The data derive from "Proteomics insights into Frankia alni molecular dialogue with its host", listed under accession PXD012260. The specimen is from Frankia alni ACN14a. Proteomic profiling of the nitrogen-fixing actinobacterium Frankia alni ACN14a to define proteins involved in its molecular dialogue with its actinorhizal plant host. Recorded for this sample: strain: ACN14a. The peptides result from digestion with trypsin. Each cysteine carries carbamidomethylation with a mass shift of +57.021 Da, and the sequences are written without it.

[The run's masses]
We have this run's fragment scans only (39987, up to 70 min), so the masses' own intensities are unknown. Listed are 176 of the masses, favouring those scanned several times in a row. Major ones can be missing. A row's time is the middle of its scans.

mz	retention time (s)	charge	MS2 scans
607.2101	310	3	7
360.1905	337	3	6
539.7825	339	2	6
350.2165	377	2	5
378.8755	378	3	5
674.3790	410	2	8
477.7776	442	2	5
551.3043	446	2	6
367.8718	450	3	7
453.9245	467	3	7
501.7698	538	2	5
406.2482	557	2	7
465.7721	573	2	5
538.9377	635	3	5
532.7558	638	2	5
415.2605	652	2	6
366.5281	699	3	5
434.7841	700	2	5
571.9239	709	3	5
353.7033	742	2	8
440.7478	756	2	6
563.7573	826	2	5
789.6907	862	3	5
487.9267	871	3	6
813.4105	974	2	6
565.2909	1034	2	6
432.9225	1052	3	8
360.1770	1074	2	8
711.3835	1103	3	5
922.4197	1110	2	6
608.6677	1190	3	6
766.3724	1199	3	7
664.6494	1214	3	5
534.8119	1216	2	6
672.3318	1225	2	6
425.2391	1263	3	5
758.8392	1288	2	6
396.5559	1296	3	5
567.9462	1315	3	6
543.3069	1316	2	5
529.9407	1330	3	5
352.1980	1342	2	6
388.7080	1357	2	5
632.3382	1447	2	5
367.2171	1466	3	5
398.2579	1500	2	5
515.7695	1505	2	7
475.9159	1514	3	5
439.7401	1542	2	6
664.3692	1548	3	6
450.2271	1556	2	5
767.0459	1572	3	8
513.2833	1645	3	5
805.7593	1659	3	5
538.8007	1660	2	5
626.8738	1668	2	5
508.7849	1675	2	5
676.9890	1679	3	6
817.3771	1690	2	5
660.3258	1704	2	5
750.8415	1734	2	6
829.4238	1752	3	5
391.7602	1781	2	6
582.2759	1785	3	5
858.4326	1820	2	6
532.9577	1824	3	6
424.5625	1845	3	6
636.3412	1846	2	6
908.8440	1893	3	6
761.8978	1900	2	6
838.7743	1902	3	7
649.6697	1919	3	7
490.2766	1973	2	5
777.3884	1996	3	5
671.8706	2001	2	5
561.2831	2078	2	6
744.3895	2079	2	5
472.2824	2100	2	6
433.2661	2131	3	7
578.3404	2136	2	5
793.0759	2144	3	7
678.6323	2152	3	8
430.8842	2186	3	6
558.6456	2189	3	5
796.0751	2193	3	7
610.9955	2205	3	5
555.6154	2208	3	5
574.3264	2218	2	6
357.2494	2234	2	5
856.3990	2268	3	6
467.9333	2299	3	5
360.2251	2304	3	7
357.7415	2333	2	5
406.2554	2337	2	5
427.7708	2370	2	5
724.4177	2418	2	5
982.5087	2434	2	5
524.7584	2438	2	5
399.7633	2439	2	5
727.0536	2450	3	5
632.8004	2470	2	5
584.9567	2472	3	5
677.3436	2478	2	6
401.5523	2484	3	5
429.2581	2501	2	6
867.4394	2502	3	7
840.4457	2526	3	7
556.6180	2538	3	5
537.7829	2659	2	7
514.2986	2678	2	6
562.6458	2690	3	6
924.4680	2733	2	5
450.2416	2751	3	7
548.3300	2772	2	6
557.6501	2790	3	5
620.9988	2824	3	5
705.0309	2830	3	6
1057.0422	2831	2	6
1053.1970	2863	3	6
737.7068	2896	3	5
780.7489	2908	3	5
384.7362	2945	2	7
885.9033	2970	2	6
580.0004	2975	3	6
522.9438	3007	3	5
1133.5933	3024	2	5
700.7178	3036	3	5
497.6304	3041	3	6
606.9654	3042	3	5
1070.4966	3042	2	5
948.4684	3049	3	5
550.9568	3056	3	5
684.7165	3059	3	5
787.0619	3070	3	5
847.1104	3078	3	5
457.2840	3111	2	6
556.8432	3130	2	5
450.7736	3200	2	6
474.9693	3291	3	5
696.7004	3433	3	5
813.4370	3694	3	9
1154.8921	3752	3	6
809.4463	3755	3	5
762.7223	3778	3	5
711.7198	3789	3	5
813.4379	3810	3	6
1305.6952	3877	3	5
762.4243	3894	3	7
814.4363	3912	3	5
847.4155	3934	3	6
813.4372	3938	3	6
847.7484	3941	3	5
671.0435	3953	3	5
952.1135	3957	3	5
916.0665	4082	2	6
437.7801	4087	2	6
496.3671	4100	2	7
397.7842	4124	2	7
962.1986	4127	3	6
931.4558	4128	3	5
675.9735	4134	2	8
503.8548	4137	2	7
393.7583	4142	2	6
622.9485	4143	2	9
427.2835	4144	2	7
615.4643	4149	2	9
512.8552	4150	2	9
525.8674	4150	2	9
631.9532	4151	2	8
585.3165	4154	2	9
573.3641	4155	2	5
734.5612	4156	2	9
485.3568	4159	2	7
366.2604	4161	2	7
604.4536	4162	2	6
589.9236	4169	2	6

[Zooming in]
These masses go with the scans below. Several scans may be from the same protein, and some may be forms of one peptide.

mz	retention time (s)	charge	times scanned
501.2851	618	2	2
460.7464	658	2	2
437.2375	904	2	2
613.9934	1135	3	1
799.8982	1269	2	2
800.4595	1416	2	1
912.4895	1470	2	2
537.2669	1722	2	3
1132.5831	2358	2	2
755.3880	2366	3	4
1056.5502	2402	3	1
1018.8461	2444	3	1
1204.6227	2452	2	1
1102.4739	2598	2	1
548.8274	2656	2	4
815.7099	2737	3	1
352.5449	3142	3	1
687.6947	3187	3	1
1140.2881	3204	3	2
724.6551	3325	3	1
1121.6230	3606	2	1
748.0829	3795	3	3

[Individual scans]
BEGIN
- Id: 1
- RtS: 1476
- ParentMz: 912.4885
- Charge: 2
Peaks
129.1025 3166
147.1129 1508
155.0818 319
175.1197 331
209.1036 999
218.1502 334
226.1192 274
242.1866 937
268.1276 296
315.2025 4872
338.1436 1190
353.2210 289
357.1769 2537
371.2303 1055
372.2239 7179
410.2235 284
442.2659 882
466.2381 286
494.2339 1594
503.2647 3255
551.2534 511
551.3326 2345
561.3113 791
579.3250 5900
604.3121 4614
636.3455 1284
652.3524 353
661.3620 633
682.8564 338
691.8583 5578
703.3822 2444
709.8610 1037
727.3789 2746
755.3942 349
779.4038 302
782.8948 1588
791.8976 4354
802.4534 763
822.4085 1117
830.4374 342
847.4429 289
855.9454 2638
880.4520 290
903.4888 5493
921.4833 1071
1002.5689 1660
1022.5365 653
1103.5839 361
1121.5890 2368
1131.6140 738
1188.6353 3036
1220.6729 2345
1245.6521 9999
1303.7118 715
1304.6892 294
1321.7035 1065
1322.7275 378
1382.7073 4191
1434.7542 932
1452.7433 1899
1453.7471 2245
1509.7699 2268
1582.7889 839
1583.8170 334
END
Ranking:
#1 IKEAHGGEVTVVTMGPAK [very strong, 99%]
Marked peaks: y1-H2O 129.10 | y1 147.11 | internal-GP 155.08 | internal-AH 209.10 | y2 218.15 | internal-GPA 226.12 | b2 242.19 | y3 315.20 | internal-EAH 338.14 | b3-H2O 353.22 | b3 371.23 | y4 372.22 | b4 442.27 | internal-KEAH 466.24 | y5 503.26 | a5 551.33 | b5 579.33 | y6 604.31 | b6 636.35 | b13-H2O²⁺ 652.35 | b13²⁺ 661.36 | y14-H2O²⁺ 682.86 | y14²⁺ 691.86 | y7 703.38 | y15²⁺ 727.38 | b15²⁺ 755.39 | y16-H2O²⁺ 782.89 | y16²⁺ 791.90 | y8 802.45 | b8 822.41 | b17-H2O²⁺ 830.44 | y17-NH3²⁺ 847.44 | y17²⁺ 855.95 | y9 903.49 | b9 921.48 | y10 1002.57 | b10 1022.54 | b11-H2O 1103.58 | b11 1121.59 | y11 1131.61 | y12 1188.64 | b12 1220.67 | y13 1245.65 | b13-H2O 1303.71 | b13-NH3 1304.69 | b13 1321.70 | y14 1382.71 | b14-H2O 1434.75 | b14 1452.74 | y15 1453.75 | b15 1509.77 | y16 1582.79

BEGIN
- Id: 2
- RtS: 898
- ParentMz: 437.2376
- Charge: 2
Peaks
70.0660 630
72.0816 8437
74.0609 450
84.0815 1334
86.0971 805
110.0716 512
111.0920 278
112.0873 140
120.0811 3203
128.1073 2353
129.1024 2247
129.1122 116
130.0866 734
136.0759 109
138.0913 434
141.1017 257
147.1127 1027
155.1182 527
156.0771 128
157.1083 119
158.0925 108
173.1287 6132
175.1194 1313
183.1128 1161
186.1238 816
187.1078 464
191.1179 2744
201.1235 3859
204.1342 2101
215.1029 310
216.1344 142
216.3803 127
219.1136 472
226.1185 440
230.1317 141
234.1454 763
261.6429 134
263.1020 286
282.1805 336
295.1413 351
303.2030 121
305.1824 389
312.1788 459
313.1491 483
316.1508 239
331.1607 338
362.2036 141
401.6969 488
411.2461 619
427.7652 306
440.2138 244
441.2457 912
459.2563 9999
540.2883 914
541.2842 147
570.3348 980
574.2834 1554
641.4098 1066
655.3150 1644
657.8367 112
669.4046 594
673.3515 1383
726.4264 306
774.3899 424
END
Ranking:
#1 VTVDPGASK [very strong, 99%]
Marked peaks: Imm-P 70.07 | Imm-V 72.08 | Imm-T 74.06 | Imm-K-NH3 84.08 | y1-H2O 129.10 | y1-NH3 130.09 | y1 147.11 | a2 173.13 | b2-H2O 183.11 | internal-VD-CO 187.11 | b2 201.12 | internal-VD 215.10 | y2-H2O 216.13 | internal-PGA 226.12 | y5²⁺ 230.13 | y2 234.15 | b3-H2O 282.18 | y3 305.18 | internal-PGAS 313.15 | internal-TVD 316.15 | y4 362.20 | y5-H2O 441.25 | y5 459.26 | y6 574.28 | y7 673.35

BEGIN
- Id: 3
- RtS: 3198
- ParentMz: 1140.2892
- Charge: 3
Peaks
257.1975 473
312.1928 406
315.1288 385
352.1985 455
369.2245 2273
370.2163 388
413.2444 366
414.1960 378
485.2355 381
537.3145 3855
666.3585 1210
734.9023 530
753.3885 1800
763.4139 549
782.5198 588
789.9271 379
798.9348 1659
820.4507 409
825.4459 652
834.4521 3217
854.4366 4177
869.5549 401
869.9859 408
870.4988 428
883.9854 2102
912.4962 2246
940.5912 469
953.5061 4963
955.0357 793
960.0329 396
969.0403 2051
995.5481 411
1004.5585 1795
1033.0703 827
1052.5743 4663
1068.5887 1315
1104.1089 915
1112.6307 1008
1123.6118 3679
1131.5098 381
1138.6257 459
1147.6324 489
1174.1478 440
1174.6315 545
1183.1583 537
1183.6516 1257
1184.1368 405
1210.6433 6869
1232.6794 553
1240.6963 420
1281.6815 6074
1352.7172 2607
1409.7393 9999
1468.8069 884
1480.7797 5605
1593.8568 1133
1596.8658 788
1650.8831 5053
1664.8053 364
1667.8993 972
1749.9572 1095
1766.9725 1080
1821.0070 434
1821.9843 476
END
Ranking:
#1 KKPLTTLSAGDAGLDGAAVGLAGAASAVVTSEPAPPR picked at isotope +2 [very strong, 99%]
Marked peaks: b2 257.20 | internal-PLT 312.19 | internal-AGDA 315.13 | y3-NH3 352.20 | y3 369.22 | y5 537.31 | y6 666.36 | b15²⁺ 734.90 | y7 753.39 | b16²⁺ 763.41 | b7 782.52 | b17-H2O²⁺ 789.93 | b17²⁺ 798.93 | b18-H2O²⁺ 825.45 | b18²⁺ 834.45 | y8 854.44 | b8 869.55 | b19²⁺ 883.99 | b20²⁺ 912.50 | b9 940.59 | y9 953.51 | b21-H2O²⁺ 960.03 | b21²⁺ 969.04 | b22-H2O²⁺ 995.55 | b22²⁺ 1004.56 | b23²⁺ 1033.07 | y10 1052.57 | b24²⁺ 1068.59 | b25²⁺ 1104.11 | b11 1112.63 | y11 1123.61 | b26-H2O²⁺ 1138.63 | b26²⁺ 1147.63 | b27-H2O²⁺ 1174.15 | b27-NH3²⁺ 1174.63 | y12 1210.64 | b28²⁺ 1232.68 | b13 1240.70 | y13 1281.68 | y14 1352.72 | y15 1409.74 | b15 1468.81 | y16 1480.78 | y17 1593.86 | b17 1596.87 | y18 1650.88 | b18 1667.90 | y19 1749.96 | b19 1766.97 | y20 1821.01

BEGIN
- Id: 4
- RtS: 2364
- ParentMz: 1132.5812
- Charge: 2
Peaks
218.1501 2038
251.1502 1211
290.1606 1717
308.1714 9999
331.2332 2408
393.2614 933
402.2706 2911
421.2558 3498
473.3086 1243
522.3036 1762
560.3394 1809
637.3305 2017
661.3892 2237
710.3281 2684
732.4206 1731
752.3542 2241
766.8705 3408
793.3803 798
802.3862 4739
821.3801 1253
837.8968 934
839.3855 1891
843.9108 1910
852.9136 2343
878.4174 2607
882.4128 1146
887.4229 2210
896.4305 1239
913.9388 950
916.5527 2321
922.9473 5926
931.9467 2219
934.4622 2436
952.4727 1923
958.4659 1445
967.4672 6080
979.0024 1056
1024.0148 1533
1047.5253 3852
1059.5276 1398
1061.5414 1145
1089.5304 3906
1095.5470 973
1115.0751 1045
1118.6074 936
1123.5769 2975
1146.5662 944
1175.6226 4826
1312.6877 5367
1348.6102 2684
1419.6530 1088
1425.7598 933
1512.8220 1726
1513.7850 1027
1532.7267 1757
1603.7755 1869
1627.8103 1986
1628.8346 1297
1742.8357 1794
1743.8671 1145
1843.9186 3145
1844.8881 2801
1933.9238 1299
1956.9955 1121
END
Ranking:
#1 AVHLTDDSLHGSDALATSAALAK [very strong, 99%]
Marked peaks: y2 218.15 | internal-HL 251.15 | b3-H2O 290.16 | b3 308.17 | y3 331.23 | a4 393.26 | y4 402.27 | b4 421.26 | y5 473.31 | b5 522.30 | y6 560.34 | b6 637.33 | y7 661.39 | b14²⁺ 710.33 | y8 732.42 | b7 752.35 | b15²⁺ 766.87 | b16-H2O²⁺ 793.38 | b16²⁺ 802.39 | b8-H2O 821.38 | b8 839.39 | b17-H2O²⁺ 843.91 | b17²⁺ 852.91 | b18-H2O²⁺ 887.42 | b18²⁺ 896.43 | y19-NH3²⁺ 913.94 | y10 916.55 | b19-H2O²⁺ 922.95 | b19²⁺ 931.95 | b9-H2O 934.46 | b9 952.47 | b20-H2O²⁺ 958.47 | b20²⁺ 967.47 | y20²⁺ 979.00 | b21²⁺ 1024.01 | y21²⁺ 1047.53 | b22²⁺ 1059.53 | a10 1061.54 | b10 1089.53 | y12 1118.61 | parent-H2O²⁺ 1123.58 | b11 1146.57 | y13 1175.62 | y14 1312.69 | b13 1348.61 | b14 1419.65 | y15 1425.76 | b15 1532.73 | b16 1603.78 | y17 1627.81 | y18 1742.84 | y19 1843.92 | b19-H2O 1844.89 | b20 1933.92 | y20 1957.00

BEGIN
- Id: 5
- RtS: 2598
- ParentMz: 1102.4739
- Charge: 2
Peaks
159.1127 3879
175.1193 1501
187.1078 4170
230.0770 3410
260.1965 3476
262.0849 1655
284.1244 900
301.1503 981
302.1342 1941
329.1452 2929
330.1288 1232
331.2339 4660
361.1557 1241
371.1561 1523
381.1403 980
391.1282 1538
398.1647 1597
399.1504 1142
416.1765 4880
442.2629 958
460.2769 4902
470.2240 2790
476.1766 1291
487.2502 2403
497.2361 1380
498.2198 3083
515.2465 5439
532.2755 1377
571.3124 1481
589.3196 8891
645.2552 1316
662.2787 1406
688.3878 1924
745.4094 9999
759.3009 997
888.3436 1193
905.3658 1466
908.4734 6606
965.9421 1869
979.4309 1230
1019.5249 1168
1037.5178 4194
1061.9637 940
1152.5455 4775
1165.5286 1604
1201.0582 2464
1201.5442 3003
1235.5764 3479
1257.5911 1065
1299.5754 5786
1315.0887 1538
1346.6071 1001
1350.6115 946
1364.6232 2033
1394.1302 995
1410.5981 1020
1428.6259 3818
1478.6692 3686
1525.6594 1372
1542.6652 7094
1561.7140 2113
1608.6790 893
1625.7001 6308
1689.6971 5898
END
Ranking:
#1 SVDNVM[Oxidation]NEM[Oxidation]DEYGVEEALK [very strong, 99%]
Marked peaks: a2 159.11 | b2 187.11 | internal-DN 230.08 | y2 260.20 | internal-M[Oxidation]N 262.08 | b3-H2O 284.12 | b3 302.13 | internal-VDN 329.15 | internal-EEA 330.13 | y3 331.23 | internal-NVM[Oxidation] 361.16 | internal-M[Oxidation]NE 391.13 | b4-H2O 398.16 | b4-NH3 399.15 | b4 416.18 | y4-H2O 442.26 | y4 460.28 | a5 487.25 | b5-H2O 497.24 | b5-NH3 498.22 | b5 515.25 | y5-H2O 571.31 | y5 589.32 | b6-NH3 645.26 | b6 662.28 | y6 688.39 | y7 745.41 | b7-NH3 759.30 | b8-NH3 888.34 | b8 905.37 | y8 908.47 | y9 1037.52 | y10 1152.55 | y11-CH4SO 1235.58 | y11 1299.58 | y12-CH4SO 1364.62 | y12-H2O 1410.60 | y12 1428.63 | y13-CH4SO 1478.67 | y13 1542.67 | y14-CH4SO 1625.70 | y14 1689.70

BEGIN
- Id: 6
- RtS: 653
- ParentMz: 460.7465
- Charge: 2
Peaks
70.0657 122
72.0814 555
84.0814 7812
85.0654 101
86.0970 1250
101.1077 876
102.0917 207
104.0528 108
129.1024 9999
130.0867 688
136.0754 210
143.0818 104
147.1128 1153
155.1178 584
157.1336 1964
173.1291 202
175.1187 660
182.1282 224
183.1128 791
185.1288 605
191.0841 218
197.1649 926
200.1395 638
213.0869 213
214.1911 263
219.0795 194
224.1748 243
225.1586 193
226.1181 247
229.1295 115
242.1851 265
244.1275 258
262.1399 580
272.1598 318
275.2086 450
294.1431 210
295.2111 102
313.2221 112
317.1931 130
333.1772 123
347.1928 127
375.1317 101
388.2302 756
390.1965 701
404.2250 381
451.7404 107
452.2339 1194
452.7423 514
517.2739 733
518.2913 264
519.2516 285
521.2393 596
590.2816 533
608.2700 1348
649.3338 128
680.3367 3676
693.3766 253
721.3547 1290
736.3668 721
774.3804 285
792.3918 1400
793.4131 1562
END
Ranking:
#1 KALSMGADK [very strong, 99%]
Marked peaks: Imm-K-NH3 84.08 | Imm-L/I 86.10 | a1 101.11 | Imm-M 104.05 | y1-H2O 129.10 | y1-NH3 130.09 | y1 147.11 | b2-H2O 182.13 | b2-NH3 183.11 | b2 200.14 | y2-H2O 244.13 | y2 262.14 | internal-ALS 272.16 | b3-H2O 295.21 | b3 313.22 | y3 333.18 | internal-MGAD 375.13 | y4 390.20 | parent-H2O²⁺ 451.74 | parent-NH3²⁺ 452.23 | y5 521.24 | y6 608.27 | y7 721.35 | b8 774.38 | y8 792.39
Likely also present: KIYEAAAR, charge 2, m/z 461.26; its peaks: y1 175.12 | b2 242.19 | y3 317.19 | y4 388.23 | y5 517.27 | y6 680.34

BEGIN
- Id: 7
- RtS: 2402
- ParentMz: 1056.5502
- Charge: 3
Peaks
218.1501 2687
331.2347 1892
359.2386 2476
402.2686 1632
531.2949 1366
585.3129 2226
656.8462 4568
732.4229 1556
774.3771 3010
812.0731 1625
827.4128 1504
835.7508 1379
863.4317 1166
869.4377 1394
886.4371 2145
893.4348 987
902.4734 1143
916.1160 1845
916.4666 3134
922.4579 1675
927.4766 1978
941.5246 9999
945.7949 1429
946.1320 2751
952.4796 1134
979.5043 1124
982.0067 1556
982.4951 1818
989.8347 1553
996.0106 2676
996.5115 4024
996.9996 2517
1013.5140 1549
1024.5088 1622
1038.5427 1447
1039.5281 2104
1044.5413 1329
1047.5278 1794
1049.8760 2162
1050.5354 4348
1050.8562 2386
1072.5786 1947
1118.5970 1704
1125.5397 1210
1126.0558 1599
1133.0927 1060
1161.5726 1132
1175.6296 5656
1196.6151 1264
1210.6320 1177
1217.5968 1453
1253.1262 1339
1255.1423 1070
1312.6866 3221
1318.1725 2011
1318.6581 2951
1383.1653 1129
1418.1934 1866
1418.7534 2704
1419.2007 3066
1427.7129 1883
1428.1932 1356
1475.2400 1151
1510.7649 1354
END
Ranking:
#1 KALSMGADKAVHLTDDSLHGSDALATSAALAK picked at isotope +2 [strong, 90%]
Marked peaks: y2 218.15 | y3 331.23 | y4 402.27 | b5 531.29 | y14²⁺ 656.85 | y8 732.42 | b8 774.38 | b16²⁺ 827.41 | y18-NH3²⁺ 863.43 | b9 902.47 | y19²⁺ 922.46 | b18²⁺ 927.48 | b19²⁺ 996.01 | b19²⁺+i 996.51 | b20²⁺ 1024.51 | y21²⁺ 1047.53 | parent-H2O³⁺ 1049.88 | b11 1072.58 | y12 1118.60 | b22²⁺ 1125.54 | y13 1175.63 | y24²⁺ 1196.62 | b24²⁺ 1217.60 | b25²⁺ 1253.13 | y14 1312.69 | y27²⁺ 1318.17 | b29²⁺ 1418.19 | y30-NH3²⁺ 1475.24 | y31-NH3²⁺ 1510.76

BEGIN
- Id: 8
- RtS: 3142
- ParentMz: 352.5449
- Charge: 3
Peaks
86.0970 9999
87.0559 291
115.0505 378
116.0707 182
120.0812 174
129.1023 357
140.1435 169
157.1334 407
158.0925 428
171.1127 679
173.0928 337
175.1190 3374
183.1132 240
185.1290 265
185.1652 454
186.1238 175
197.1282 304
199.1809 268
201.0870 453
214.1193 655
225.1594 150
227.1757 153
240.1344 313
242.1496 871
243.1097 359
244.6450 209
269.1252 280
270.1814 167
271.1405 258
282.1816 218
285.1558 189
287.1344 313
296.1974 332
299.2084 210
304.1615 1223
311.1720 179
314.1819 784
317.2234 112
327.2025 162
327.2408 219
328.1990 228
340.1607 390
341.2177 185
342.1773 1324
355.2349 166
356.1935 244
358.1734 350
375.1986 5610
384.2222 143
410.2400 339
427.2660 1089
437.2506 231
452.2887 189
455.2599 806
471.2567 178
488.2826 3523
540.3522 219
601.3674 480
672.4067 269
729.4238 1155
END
Ranking:
#1 GGVIGALLAER [very strong, 99%]
Marked peaks: Imm-L/I 86.10 | a2 87.06 | b2 115.05 | internal-AL-CO 157.13 | y1-NH3 158.09 | internal-IG 171.11 | internal-AE-CO 173.09 | y1 175.12 | internal-AL 185.13 | a3 186.12 | internal-LL-CO 199.18 | internal-AE 201.09 | b3 214.12 | internal-LL 227.18 | internal-IGA 242.15 | y4²⁺ 244.65 | internal-GVI 270.18 | y2-NH3 287.13 | a4 299.21 | y2 304.16 | b4 327.20 | internal-VIGA 341.22 | internal-IGAL 355.23 | y3-NH3 358.17 | y3 375.20 | b5 384.22 | a6 427.27 | b6-H2O 437.25 | b6 455.26 | y4-NH3 471.26 | y4 488.28 | y5 601.37 | y6 672.41 | y7 729.42

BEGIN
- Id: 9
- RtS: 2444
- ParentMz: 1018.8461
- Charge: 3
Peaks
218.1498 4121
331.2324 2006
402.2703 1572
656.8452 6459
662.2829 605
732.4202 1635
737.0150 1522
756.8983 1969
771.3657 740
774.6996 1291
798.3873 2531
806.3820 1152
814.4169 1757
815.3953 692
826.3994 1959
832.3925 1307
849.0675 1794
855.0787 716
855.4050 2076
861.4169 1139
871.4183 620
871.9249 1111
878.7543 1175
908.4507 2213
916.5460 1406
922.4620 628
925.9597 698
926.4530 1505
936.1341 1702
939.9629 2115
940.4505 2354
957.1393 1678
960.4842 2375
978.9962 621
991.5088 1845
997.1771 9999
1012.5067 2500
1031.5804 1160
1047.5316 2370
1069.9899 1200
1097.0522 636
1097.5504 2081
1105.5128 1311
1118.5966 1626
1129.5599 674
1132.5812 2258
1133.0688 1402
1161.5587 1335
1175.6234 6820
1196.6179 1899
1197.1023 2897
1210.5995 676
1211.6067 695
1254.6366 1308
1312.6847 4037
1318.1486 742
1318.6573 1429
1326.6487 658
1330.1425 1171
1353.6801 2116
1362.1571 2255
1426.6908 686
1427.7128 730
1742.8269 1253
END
Ranking:
#1 ALSM[Oxidation]GADKAVHLTDDSLHGSDALATSAALAK picked at isotope +1 [very strong, 99%]
Marked peaks: y2 218.15 | y3 331.23 | y4 402.27 | y14²⁺ 656.85 | b7 662.28 | y8 732.42 | y16²⁺ 756.90 | b15²⁺ 771.37 | b16-NH3²⁺ 806.38 | y17²⁺ 814.42 | b9 861.42 | b17²⁺ 871.42 | y18²⁺ 871.92 | y10 916.55 | y19²⁺ 922.46 | b18²⁺ 939.96 | y29³⁺ 957.14 | b10 960.48 | y20²⁺ 979.00 | parent-CH4SO³⁺ 997.18 | parent-H2O³⁺ 1012.51 | y11 1031.58 | y21²⁺ 1047.53 | y22²⁺ 1097.05 | b11 1097.55 | y12 1118.60 | y23²⁺ 1132.58 | b23²⁺ 1161.56 | y13 1175.62 | y24²⁺ 1196.62 | y14 1312.68 | y27²⁺ 1318.15 | y27²⁺+i 1318.66 | b27²⁺ 1326.65 | b28²⁺ 1362.16 | b14 1426.69 | y18 1742.83

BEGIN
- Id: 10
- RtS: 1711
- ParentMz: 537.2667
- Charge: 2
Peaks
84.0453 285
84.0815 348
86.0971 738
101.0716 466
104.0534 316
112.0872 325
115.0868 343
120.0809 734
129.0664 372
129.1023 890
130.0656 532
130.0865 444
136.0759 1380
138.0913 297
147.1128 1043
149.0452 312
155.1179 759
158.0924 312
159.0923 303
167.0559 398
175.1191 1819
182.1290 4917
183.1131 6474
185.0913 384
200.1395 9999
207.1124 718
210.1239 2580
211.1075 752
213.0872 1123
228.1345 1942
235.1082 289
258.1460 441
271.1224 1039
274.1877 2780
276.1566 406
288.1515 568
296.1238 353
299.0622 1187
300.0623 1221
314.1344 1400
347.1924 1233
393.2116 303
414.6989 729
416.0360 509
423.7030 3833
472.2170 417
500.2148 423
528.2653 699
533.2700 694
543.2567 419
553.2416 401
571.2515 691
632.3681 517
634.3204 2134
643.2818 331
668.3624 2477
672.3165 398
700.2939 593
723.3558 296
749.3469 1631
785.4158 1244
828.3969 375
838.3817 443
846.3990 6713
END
Ranking:
#1 QVPDTWAEK [very strong, 99%]
Marked peaks: Imm-E-H2O 84.05 | Imm-K-NH3 84.08 | a1 101.07 | y1-H2O 129.10 | y1-NH3 130.09 | y1 147.11 | Imm-W 159.09 | internal-PD-CO 185.09 | a2 200.14 | b2-H2O 210.12 | b2-NH3 211.11 | internal-PD 213.09 | b2 228.13 | y2-H2O 258.15 | y2 276.16 | internal-PDT-H2O 296.12 | internal-PDT 314.13 | y3 347.19 | y7-H2O²⁺ 414.70 | y7²⁺ 423.70 | internal-PDTW 500.21 | parent-H2O²⁺ 528.27 | y4 533.27 | internal-PDTWA 571.25 | y5 634.32 | internal-PDTWAE 700.29 | y6 749.35 | y7-H2O 828.40 | y7 846.40

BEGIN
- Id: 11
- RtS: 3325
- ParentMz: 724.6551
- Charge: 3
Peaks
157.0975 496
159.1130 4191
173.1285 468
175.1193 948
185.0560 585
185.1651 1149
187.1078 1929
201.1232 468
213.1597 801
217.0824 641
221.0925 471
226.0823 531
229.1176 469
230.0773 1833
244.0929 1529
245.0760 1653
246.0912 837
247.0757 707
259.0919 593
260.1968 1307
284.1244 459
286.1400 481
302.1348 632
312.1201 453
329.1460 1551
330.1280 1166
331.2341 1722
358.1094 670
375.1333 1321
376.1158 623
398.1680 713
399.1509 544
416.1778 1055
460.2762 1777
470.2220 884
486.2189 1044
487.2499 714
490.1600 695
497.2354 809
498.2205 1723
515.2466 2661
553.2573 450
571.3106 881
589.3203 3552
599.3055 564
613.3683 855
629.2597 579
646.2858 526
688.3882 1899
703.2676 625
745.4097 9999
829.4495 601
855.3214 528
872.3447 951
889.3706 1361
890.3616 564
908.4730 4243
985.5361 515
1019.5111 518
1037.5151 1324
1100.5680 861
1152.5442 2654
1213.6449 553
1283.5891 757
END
Relative to scan 5, this peptide measures about 31.99 Da lighter. Shared peaks include that scan's y3, y4, y5, y6, y7, y8, y9 and y10.
Ranking:
#1 SVDNVMNEMDEYGVEEALK [very strong, 99%]
Marked peaks: internal-GV 157.10 | a2 159.11 | b2 187.11 | internal-VE-CO 201.12 | internal-DE-CO 217.08 | internal-YG 221.09 | internal-NE-H2O 226.08 | internal-VE 229.12 | internal-DN 230.08 | internal-NE 244.09 | internal-DE 245.08 | internal-MN 246.09 | internal-MD 247.08 | internal-EE 259.09 | y2 260.20 | b3-H2O 284.12 | internal-GVE 286.14 | b3 302.13 | internal-EEA-H2O 312.12 | internal-VDN 329.15 | internal-EEA 330.13 | y3 331.23 | internal-EMD-H2O 358.11 | internal-MNE 375.13 | internal-EMD 376.12 | b4-H2O 398.17 | b4-NH3 399.15 | b4 416.18 | y4 460.28 | a5 487.25 | internal-NEMD 490.16 | b5-H2O 497.24 | b5-NH3 498.22 | b5 515.25 | y5-H2O 571.31 | y5 589.32 | b6-NH3 629.26 | b6 646.29 | y6 688.39 | y7 745.41 | b8-NH3 872.34 | b8 889.37 | y8 908.47 | y9-H2O 1019.51 | y9 1037.52 | y10 1152.54 | y11 1283.59

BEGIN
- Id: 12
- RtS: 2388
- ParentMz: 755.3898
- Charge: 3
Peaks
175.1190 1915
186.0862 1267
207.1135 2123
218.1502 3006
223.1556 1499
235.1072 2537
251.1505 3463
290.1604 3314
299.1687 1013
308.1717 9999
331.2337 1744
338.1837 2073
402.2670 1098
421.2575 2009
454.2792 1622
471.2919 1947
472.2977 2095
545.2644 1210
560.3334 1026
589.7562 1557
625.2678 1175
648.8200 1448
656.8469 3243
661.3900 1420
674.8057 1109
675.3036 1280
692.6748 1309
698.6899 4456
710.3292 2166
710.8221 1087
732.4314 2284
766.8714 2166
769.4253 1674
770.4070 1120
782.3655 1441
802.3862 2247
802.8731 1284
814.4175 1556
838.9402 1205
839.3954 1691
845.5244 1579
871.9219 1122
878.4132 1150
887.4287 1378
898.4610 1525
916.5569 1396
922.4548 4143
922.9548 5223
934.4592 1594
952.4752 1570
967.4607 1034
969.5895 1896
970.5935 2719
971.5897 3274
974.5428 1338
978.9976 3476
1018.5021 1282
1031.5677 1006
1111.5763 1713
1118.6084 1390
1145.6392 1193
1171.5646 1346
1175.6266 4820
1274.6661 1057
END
The same neutral mass as scan 4, in a different charge state and at about the same time. Shared peaks include that scan's y4, y6, y7, y8, y10, y12, y13 and y20²⁺.
Ranking:
#1 AVHLTDDSLHGSDALATSAALAK [very strong, 99%]
Marked peaks: y2 218.15 | internal-HL-CO 223.16 | internal-HL 251.15 | b3-H2O 290.16 | b3 308.17 | y3 331.23 | internal-SLH 338.18 | y4 402.27 | b4 421.26 | b10²⁺ 545.26 | y6 560.33 | y14²⁺ 656.85 | y7 661.39 | b13²⁺ 674.81 | b13²⁺+i 675.30 | y21³⁺ 698.69 | b14²⁺ 710.33 | y8 732.43 | b15²⁺ 766.87 | b16²⁺ 802.39 | y17²⁺ 814.42 | b8 839.40 | y9 845.52 | y18²⁺ 871.92 | b18-H2O²⁺ 887.43 | y10 916.56 | y19²⁺ 922.45 | b19-H2O²⁺ 922.95 | b9-H2O 934.46 | b9 952.48 | b20²⁺ 967.46 | y20²⁺ 979.00 | y11 1031.57 | y12 1118.61 | y13 1175.63

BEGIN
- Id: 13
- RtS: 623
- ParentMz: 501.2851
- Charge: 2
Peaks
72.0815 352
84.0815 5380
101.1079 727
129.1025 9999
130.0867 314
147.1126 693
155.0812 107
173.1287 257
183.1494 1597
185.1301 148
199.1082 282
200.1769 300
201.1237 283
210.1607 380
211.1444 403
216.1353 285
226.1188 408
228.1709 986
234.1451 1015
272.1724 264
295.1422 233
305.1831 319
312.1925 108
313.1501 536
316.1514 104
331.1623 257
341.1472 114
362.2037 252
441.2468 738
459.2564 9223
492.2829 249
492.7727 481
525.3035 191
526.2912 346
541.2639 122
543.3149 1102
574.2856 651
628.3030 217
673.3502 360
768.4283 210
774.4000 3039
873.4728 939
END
Compared with scan 2, the neutral mass is about 128.10 Da heavier. Recurring here: that scan's y1, y2, y3, y4, y5, y6 and y7.
Ranking:
#1 KVTVDPGASK [very strong, 99%]
Marked peaks: Imm-V 72.08 | Imm-K-NH3 84.08 | a1 101.11 | y1-H2O 129.10 | y1-NH3 130.09 | y1 147.11 | internal-PG 155.08 | internal-VT-CO 173.13 | a2 200.18 | internal-VT 201.12 | b2-H2O 210.16 | b2-NH3 211.14 | y2-H2O 216.14 | internal-PGA 226.12 | b2 228.17 | y2 234.15 | y3 305.18 | b3-NH3 312.19 | internal-PGAS 313.15 | internal-TVD 316.15 | internal-DPGA 341.15 | y4 362.20 | y5-H2O 441.25 | y5 459.26 | parent-H2O²⁺ 492.28 | parent-NH3²⁺ 492.77 | b5-H2O 525.30 | b5-NH3 526.29 | b5 543.31 | y6 574.29 | y7 673.35 | b8 768.43 | y8 774.40 | y9 873.47

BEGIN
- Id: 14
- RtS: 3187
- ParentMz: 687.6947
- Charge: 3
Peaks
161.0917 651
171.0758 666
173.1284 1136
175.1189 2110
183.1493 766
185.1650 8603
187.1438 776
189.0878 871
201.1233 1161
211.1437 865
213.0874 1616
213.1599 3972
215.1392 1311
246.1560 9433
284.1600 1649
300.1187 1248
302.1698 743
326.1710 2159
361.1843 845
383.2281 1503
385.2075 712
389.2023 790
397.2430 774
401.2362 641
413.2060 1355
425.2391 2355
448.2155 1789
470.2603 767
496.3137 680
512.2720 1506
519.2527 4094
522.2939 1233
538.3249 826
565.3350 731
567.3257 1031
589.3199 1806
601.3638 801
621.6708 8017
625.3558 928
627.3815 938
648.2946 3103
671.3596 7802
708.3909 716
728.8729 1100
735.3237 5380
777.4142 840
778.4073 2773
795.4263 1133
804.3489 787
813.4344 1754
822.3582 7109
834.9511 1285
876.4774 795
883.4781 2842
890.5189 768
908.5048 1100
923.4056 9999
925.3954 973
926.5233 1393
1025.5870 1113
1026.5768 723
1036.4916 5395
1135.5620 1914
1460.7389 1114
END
Ranking:
#1 VISTLSPDIVITSSEASDAR [very strong, 99%]
Marked peaks: internal-ST-CO 161.09 | internal-ST-H2O 171.08 | internal-IS-CO 173.13 | y1 175.12 | a2 185.17 | internal-TL-CO 187.14 | internal-ST 189.09 | internal-IS 201.12 | internal-PD 213.09 | b2 213.16 | internal-TL 215.14 | y2 246.16 | internal-IST-H2O 284.16 | internal-SPD 300.12 | internal-IST 302.17 | internal-PDI 326.17 | y3 361.18 | b4-H2O 383.23 | internal-STLS 389.20 | b4 401.24 | internal-LSPD 413.21 | internal-PDIV 425.24 | y4 448.22 | b5-H2O 496.31 | y5 519.25 | internal-PDIVI 538.32 | y6 648.29 | y7 735.32 | b8-H2O 795.43 | y8-H2O 804.35 | b8 813.43 | y8 822.36 | b9-H2O 908.50 | y9 923.41 | b9 926.52 | b10 1025.59 | y10 1036.49 | y11 1135.56

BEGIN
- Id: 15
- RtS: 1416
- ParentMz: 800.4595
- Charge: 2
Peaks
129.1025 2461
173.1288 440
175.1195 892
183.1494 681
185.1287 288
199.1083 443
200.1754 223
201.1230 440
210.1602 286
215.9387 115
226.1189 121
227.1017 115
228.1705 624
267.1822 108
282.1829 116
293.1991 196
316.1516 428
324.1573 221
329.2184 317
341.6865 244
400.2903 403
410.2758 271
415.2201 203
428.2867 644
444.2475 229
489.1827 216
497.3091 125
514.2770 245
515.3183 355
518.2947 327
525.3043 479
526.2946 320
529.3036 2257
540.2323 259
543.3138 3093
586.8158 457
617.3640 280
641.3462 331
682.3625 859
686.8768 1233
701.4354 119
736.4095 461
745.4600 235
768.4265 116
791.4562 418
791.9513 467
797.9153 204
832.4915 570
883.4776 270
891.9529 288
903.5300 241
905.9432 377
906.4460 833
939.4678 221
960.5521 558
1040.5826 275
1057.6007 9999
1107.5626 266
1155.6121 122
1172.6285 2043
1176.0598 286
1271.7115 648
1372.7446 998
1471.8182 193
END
Against scan 13, this peptide measures about 598.35 Da heavier. The peaks in common include that scan's b2, b5 and b8. Shifted by that mass: that scan's y1 to 745.46 (y6 here), y2 to 832.49 (y7 here), y3 to 903.53 (y8 here), y4 to 960.55 (y9 here), y5 to 1057.60 (y10 here).
Ranking:
#1 KVTVDPGASKVTIER [very strong, 99%]
Marked peaks: internal-VT-CO 173.13 | y1 175.12 | a2 200.18 | internal-VT 201.12 | b2-H2O 210.16 | internal-PGA 226.12 | b2 228.17 | internal-TVD 316.15 | b3 329.22 | a4 400.29 | b4-H2O 410.28 | internal-VTVD 415.22 | b4 428.29 | a5 515.32 | y4 518.29 | b5-H2O 525.30 | b5-NH3 526.29 | y10²⁺ 529.30 | b5 543.31 | y11²⁺ 586.82 | y5 617.36 | y13²⁺ 686.88 | y14²⁺ 736.41 | y6 745.46 | b8 768.43 | parent-H2O²⁺ 791.46 | parent-NH3²⁺ 791.95 | y7 832.49 | y8 903.53 | y9 960.55 | y10-NH3 1040.58 | y10 1057.60 | y11-NH3 1155.61 | y11 1172.63 | y12 1271.71 | y13 1372.74 | y14 1471.82

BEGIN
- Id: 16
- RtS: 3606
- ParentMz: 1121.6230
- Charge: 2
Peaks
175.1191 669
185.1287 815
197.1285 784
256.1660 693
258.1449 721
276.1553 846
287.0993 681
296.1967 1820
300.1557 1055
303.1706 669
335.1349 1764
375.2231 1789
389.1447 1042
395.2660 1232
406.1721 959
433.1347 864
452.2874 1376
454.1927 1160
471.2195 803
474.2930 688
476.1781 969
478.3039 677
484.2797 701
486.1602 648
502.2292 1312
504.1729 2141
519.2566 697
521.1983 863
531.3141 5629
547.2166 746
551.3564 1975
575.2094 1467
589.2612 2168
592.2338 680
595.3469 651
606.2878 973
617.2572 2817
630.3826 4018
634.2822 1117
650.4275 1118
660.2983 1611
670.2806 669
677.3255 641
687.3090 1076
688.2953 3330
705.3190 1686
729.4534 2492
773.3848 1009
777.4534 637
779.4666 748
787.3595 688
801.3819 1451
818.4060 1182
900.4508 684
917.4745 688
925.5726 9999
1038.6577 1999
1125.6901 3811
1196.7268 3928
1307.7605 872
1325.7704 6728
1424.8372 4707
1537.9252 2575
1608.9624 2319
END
Ranking:
#1 LADNGYALVEASLPVVVGVVEK [very strong, 99%]
Marked peaks: b2 185.13 | internal-PV 197.13 | internal-VVG 256.17 | y2-H2O 258.14 | y2 276.16 | internal-DNG 287.10 | internal-PVV 296.20 | b3 300.16 | internal-NGY 335.13 | y3 375.22 | internal-PVVV 395.27 | internal-NGYA 406.17 | internal-PVVVG 452.29 | b5-NH3 454.19 | b5 471.22 | y4 474.29 | y5 531.31 | internal-PVVVGV 551.36 | a6 606.29 | b6-NH3 617.26 | y6 630.38 | b6 634.28 | a7 677.33 | b7-H2O 687.31 | b7-NH3 688.30 | b7 705.32 | y7 729.45 | b8-NH3 801.38 | b8 818.41 | b9-NH3 900.45 | b9 917.47 | y9 925.57 | y10 1038.66 | y11 1125.69 | y12 1196.73 | y13-H2O 1307.76 | y13 1325.77 | y14 1424.84 | y15 1537.93 | y16 1608.96

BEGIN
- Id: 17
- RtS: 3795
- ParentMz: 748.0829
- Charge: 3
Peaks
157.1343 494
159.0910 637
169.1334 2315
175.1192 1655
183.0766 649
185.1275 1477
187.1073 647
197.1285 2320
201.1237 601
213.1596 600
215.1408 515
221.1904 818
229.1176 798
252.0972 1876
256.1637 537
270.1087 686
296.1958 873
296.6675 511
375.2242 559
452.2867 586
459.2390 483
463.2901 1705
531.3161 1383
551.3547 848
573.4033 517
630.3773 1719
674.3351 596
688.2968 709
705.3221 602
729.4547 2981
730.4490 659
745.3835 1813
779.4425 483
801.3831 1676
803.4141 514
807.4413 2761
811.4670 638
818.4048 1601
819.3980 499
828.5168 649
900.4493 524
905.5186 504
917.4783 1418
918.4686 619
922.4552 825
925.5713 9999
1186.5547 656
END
The same neutral mass as scan 16, in a different charge state, but 3 min later. Recurring here: that scan's b7, b8, b9, y3, y5, y6, y7 and y9.
Ranking:
#1 LADNGYALVEASLPVVVGVVEK [strong, 90%]
Marked peaks: a2 157.13 | internal-PV-CO 169.13 | b2 185.13 | internal-PV 197.13 | internal-SL 201.12 | internal-LV 213.16 | internal-VE 229.12 | internal-VVG 256.16 | internal-PVV 296.20 | y3 375.22 | internal-PVVVG 452.29 | y9²⁺ 463.29 | y5 531.32 | internal-PVVVGV 551.35 | y6 630.38 | b7-NH3 688.30 | b7 705.32 | y7 729.45 | b8-NH3 801.38 | b8 818.40 | y8 828.52 | b9-NH3 900.45 | b9 917.48 | y9 925.57 | b12-H2O 1186.55

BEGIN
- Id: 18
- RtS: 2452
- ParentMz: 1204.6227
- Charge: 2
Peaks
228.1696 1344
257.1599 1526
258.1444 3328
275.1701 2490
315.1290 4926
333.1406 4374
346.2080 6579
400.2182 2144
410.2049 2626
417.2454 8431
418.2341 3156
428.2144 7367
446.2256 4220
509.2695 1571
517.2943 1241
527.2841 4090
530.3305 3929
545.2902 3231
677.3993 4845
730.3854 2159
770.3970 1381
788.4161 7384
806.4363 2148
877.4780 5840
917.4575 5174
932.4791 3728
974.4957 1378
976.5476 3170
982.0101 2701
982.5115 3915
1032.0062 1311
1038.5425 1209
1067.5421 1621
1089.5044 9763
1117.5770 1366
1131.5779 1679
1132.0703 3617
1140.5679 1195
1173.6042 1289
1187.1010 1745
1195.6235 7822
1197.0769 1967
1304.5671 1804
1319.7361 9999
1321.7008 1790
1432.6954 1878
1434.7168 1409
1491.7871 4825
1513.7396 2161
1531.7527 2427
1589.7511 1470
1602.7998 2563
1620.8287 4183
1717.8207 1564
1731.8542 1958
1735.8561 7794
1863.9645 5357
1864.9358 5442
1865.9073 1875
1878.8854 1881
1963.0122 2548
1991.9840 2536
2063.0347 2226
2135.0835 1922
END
Ranking:
#1 SSGTIVKDEGDGGTKVAEFLAAQK [very strong, 99%]
Marked peaks: internal-VK 228.17 | y2-H2O 257.16 | y2-NH3 258.14 | y2 275.17 | b4-H2O 315.13 | b4 333.14 | y3 346.21 | y4-NH3 400.22 | y4 417.25 | b5-H2O 428.21 | b5 446.23 | b6-H2O 527.28 | y5 530.33 | b6 545.29 | y6 677.40 | b8-H2O 770.40 | b8 788.42 | y7 806.44 | y8 877.48 | b9 917.46 | y18²⁺ 932.48 | y9 976.55 | y19²⁺ 982.01 | y19²⁺+i 982.51 | b21²⁺ 1032.01 | y20²⁺ 1038.54 | b22²⁺ 1067.54 | b11 1089.50 | y22²⁺ 1117.58 | b23²⁺ 1131.58 | b23²⁺+i 1132.07 | parent-H2O²⁺ 1195.62 | y13 1319.74 | b15 1432.70 | y15 1491.79 | b16-H2O 1513.74 | b16 1531.75 | b17 1602.80 | y16 1620.83 | y17-H2O 1717.82 | b18 1731.85 | y17 1735.86 | y18 1863.96 | b19 1878.89 | y19 1963.01 | b20 1991.98 | b21 2063.03

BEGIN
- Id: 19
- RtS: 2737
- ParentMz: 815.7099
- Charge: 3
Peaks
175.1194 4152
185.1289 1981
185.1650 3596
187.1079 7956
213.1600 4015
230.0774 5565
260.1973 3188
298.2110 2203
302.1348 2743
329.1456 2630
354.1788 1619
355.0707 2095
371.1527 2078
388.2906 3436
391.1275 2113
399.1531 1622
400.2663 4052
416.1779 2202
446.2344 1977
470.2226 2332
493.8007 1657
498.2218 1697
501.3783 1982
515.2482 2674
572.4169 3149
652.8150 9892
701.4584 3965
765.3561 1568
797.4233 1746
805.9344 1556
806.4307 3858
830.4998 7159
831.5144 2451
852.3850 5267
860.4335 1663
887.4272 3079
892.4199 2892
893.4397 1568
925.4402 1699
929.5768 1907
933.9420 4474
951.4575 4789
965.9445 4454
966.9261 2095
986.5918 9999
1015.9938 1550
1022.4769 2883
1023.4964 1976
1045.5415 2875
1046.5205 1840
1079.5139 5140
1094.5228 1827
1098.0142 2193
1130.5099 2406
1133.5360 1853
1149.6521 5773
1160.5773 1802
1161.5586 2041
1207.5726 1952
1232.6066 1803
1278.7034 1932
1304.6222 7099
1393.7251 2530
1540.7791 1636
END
Relative to scan 5, this peptide measures about 241.17 Da heavier. The peaks in common include scan 5's b2, b3, b4, b5 and y2. Moved by the same mass: that scan's y3 to 572.42 (y5 here), y4 to 701.46 (y6 here), y5 to 830.50 (y7 here), y6 to 929.58 (y8 here), y7 to 986.59 (y9 here).
Ranking:
#1 SVDNVM[Oxidation]NEM[Oxidation]DEYGVEEALKIK [very strong, 99%]
Marked peaks: b2 187.11 | y2 260.20 | b3 302.13 | internal-VDN 329.15 | y3 388.29 | internal-M[Oxidation]NE 391.13 | b4-NH3 399.15 | b4 416.18 | y9²⁺ 493.80 | b5-NH3 498.22 | y4 501.38 | b5 515.25 | y5 572.42 | y6 701.46 | y7 830.50 | y15-CH4SO²⁺ 860.43 | y15²⁺ 892.42 | y8 929.58 | y16-CH4SO²⁺ 933.94 | y16²⁺ 965.94 | y9 986.59 | y10 1149.65 | y11 1278.70 | y12 1393.73 | y13 1540.78

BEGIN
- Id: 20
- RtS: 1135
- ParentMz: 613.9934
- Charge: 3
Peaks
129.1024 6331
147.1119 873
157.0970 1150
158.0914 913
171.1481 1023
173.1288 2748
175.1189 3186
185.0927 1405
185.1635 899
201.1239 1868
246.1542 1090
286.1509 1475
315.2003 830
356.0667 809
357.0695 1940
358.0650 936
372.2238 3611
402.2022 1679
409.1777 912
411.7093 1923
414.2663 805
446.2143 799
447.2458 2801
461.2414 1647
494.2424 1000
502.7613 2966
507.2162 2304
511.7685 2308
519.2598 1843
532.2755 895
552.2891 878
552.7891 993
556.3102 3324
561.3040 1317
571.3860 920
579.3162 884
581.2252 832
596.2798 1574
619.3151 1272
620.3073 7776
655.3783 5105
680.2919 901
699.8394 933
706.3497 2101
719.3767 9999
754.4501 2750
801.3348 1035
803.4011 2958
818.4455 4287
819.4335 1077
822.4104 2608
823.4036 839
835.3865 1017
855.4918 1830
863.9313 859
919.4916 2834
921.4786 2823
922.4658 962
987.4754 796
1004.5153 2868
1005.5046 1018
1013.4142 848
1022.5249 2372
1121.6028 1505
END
Compared with scan 1, the neutral mass is about 16.00 Da heavier. Recurring here: that scan's b8, b9, b10, b11, y1, y3 and y4. Moved by the same mass: that scan's y5 to 519.26, y6 to 620.31, y7 to 719.38, y8 to 818.45, y9 to 919.49.
Ranking:
#1 IKEAHGGEVTVVTM[Oxidation]GPAK [very strong, 99%]
Marked peaks: y1-H2O 129.10 | y1 147.11 | y2-NH3 201.12 | y3 315.20 | y4 372.22 | b8²⁺ 411.71 | b9²⁺ 461.24 | b10-H2O²⁺ 502.76 | b10²⁺ 511.77 | y5 519.26 | b11-H2O²⁺ 552.29 | b11-NH3²⁺ 552.79 | y6-CH4SO 556.31 | b11²⁺ 561.30 | b6-NH3 619.32 | y6 620.31 | y7-CH4SO 655.38 | y7 719.38 | y8-CH4SO 754.45 | b16-NH3²⁺ 803.40 | y8 818.45 | b8 822.41 | y9-CH4SO 855.49 | y9 919.49 | b9 921.48 | b10-H2O 1004.52 | b10-NH3 1005.50 | b10 1022.52 | b11 1121.60

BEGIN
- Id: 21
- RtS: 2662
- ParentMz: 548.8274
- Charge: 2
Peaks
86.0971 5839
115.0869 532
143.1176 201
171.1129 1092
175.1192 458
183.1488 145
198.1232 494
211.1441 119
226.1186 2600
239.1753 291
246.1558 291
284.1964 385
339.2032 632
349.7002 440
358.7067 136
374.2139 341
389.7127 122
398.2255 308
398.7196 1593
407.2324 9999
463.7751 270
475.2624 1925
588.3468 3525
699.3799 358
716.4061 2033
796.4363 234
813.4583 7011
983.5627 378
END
Ranking:
#1 LGLPQLTQAR [very strong, 99%]
Marked peaks: Imm-L/I 86.10 | a2 143.12 | b2 171.11 | y1 175.12 | internal-LP-CO 183.15 | internal-PQ-CO 198.12 | internal-LP 211.14 | internal-PQ 226.12 | y2 246.16 | b3 284.20 | internal-LPQ 339.20 | y6-H2O²⁺ 349.70 | y6²⁺ 358.71 | y3 374.21 | y7-H2O²⁺ 398.23 | y7-NH3²⁺ 398.72 | y7²⁺ 407.23 | y8²⁺ 463.78 | y4 475.26 | y5 588.35 | y6-NH3 699.38 | y6 716.41 | y7-NH3 796.44 | y7 813.46 | y9 983.56

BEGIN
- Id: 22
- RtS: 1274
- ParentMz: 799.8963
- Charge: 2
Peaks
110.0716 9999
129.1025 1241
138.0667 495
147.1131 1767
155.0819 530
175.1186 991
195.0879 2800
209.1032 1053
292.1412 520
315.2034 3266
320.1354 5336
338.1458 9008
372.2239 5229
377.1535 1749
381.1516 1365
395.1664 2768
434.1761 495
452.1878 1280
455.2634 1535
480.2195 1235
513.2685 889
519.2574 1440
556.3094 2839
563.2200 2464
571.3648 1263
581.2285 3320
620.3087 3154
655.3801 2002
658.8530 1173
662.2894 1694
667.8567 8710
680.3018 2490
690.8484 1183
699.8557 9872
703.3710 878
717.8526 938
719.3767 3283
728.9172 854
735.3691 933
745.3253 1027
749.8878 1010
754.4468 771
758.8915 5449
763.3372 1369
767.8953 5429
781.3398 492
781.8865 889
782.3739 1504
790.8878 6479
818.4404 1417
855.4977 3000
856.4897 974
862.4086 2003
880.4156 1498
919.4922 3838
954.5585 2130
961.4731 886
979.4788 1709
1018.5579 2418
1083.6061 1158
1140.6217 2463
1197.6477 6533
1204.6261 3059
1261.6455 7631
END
Against scan 20, this peptide measures about 241.18 Da lighter. The peaks in common include scan 20's y1, y3, y4, y5, y6, y7, y8 and y9. Moved by the same mass: that scan's b8 to 581.23 (b6 here), b9 to 680.30 (b7 here), b10 to 781.34 (b8 here), b11 to 880.42 (b9 here).
Ranking:
#1 EAHGGEVTVVTM[Oxidation]GPAK [very strong, 99%]
Marked peaks: Imm-H 110.07 | y1-H2O 129.10 | y1 147.11 | internal-GP 155.08 | internal-HG 195.09 | internal-AH 209.10 | y3 315.20 | b3-H2O 320.14 | b3 338.15 | y4 372.22 | b4-H2O 377.15 | internal-HGGE 381.15 | b4 395.17 | b5-H2O 434.18 | b5 452.19 | y5-CH4SO 455.26 | y5 519.26 | y6-CH4SO 556.31 | b6-H2O 563.22 | b6 581.23 | y6 620.31 | y7-CH4SO 655.38 | b7-H2O 662.29 | y14-CH4SO²⁺ 667.86 | b7 680.30 | y14-H2O²⁺ 690.85 | y14²⁺ 699.86 | y15-CH4SO²⁺ 703.37 | y7 719.38 | y15²⁺ 735.37 | y8-CH4SO 754.45 | b8-H2O 763.34 | parent-CH4SO²⁺ 767.90 | b8 781.34 | parent-H2O²⁺ 790.89 | y8 818.44 | y9-CH4SO 855.50 | b9-H2O 862.41 | b9 880.42 | y9 919.49 | y10-CH4SO 954.56 | b10-H2O 961.47 | b10 979.48 | y10 1018.56 | y11-CH4SO 1083.61 | y12-CH4SO 1140.62 | y13-CH4SO 1197.65 | y12 1204.63 | y13 1261.65

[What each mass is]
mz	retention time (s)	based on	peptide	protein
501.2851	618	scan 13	KVTVDPGASK	fixA
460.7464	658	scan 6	KALSMGADK	fixA
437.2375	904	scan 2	VTVDPGASK	fixA
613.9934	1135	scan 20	IKEAHGGEVTVVTM[Oxidation]GPAK	fixA
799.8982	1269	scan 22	EAHGGEVTVVTM[Oxidation]GPAK	fixA
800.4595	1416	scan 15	KVTVDPGASKVTIER	fixA
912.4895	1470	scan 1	IKEAHGGEVTVVTMGPAK	fixA
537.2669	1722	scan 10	QVPDTWAEK	fixA
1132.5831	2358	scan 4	AVHLTDDSLHGSDALATSAALAK	fixA
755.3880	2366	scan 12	AVHLTDDSLHGSDALATSAALAK	fixA
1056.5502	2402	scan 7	KALSMGADKAVHLTDDSLHGSDALATSAALAK picked at isotope +2	fixA
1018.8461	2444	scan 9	ALSM[Oxidation]GADKAVHLTDDSLHGSDALATSAALAK picked at isotope +1	fixA
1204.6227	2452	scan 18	SSGTIVKDEGDGGTKVAEFLAAQK	fixA
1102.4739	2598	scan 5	SVDNVM[Oxidation]NEM[Oxidation]DEYGVEEALK	fixA
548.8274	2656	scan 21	LGLPQLTQAR	fixA
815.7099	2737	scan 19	SVDNVM[Oxidation]NEM[Oxidation]DEYGVEEALKIK	fixA
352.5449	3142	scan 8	GGVIGALLAER	fixA
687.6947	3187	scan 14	VISTLSPDIVITSSEASDAR	fixA
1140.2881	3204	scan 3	KKPLTTLSAGDAGLDGAAVGLAGAASAVVTSEPAPPR picked at isotope +2	fixA
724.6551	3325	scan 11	SVDNVMNEMDEYGVEEALK	fixA
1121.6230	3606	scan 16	LADNGYALVEASLPVVVGVVEK	fixA
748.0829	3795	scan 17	LADNGYALVEASLPVVVGVVEK	fixA

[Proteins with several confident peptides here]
- Scans 1, 2, 3, 4, 5, 6, 7, 8, 9, 10, 11, 12, 13, 14, 15, 16, 17, 18, 19, 20, 21 and 22: 18 peptides of Electron transfer flavoprotein subunit beta (fixA, Q0RDG6). These scans cover residues 9-17, 30-66, 73-182 and 199-259 of its 261 residues.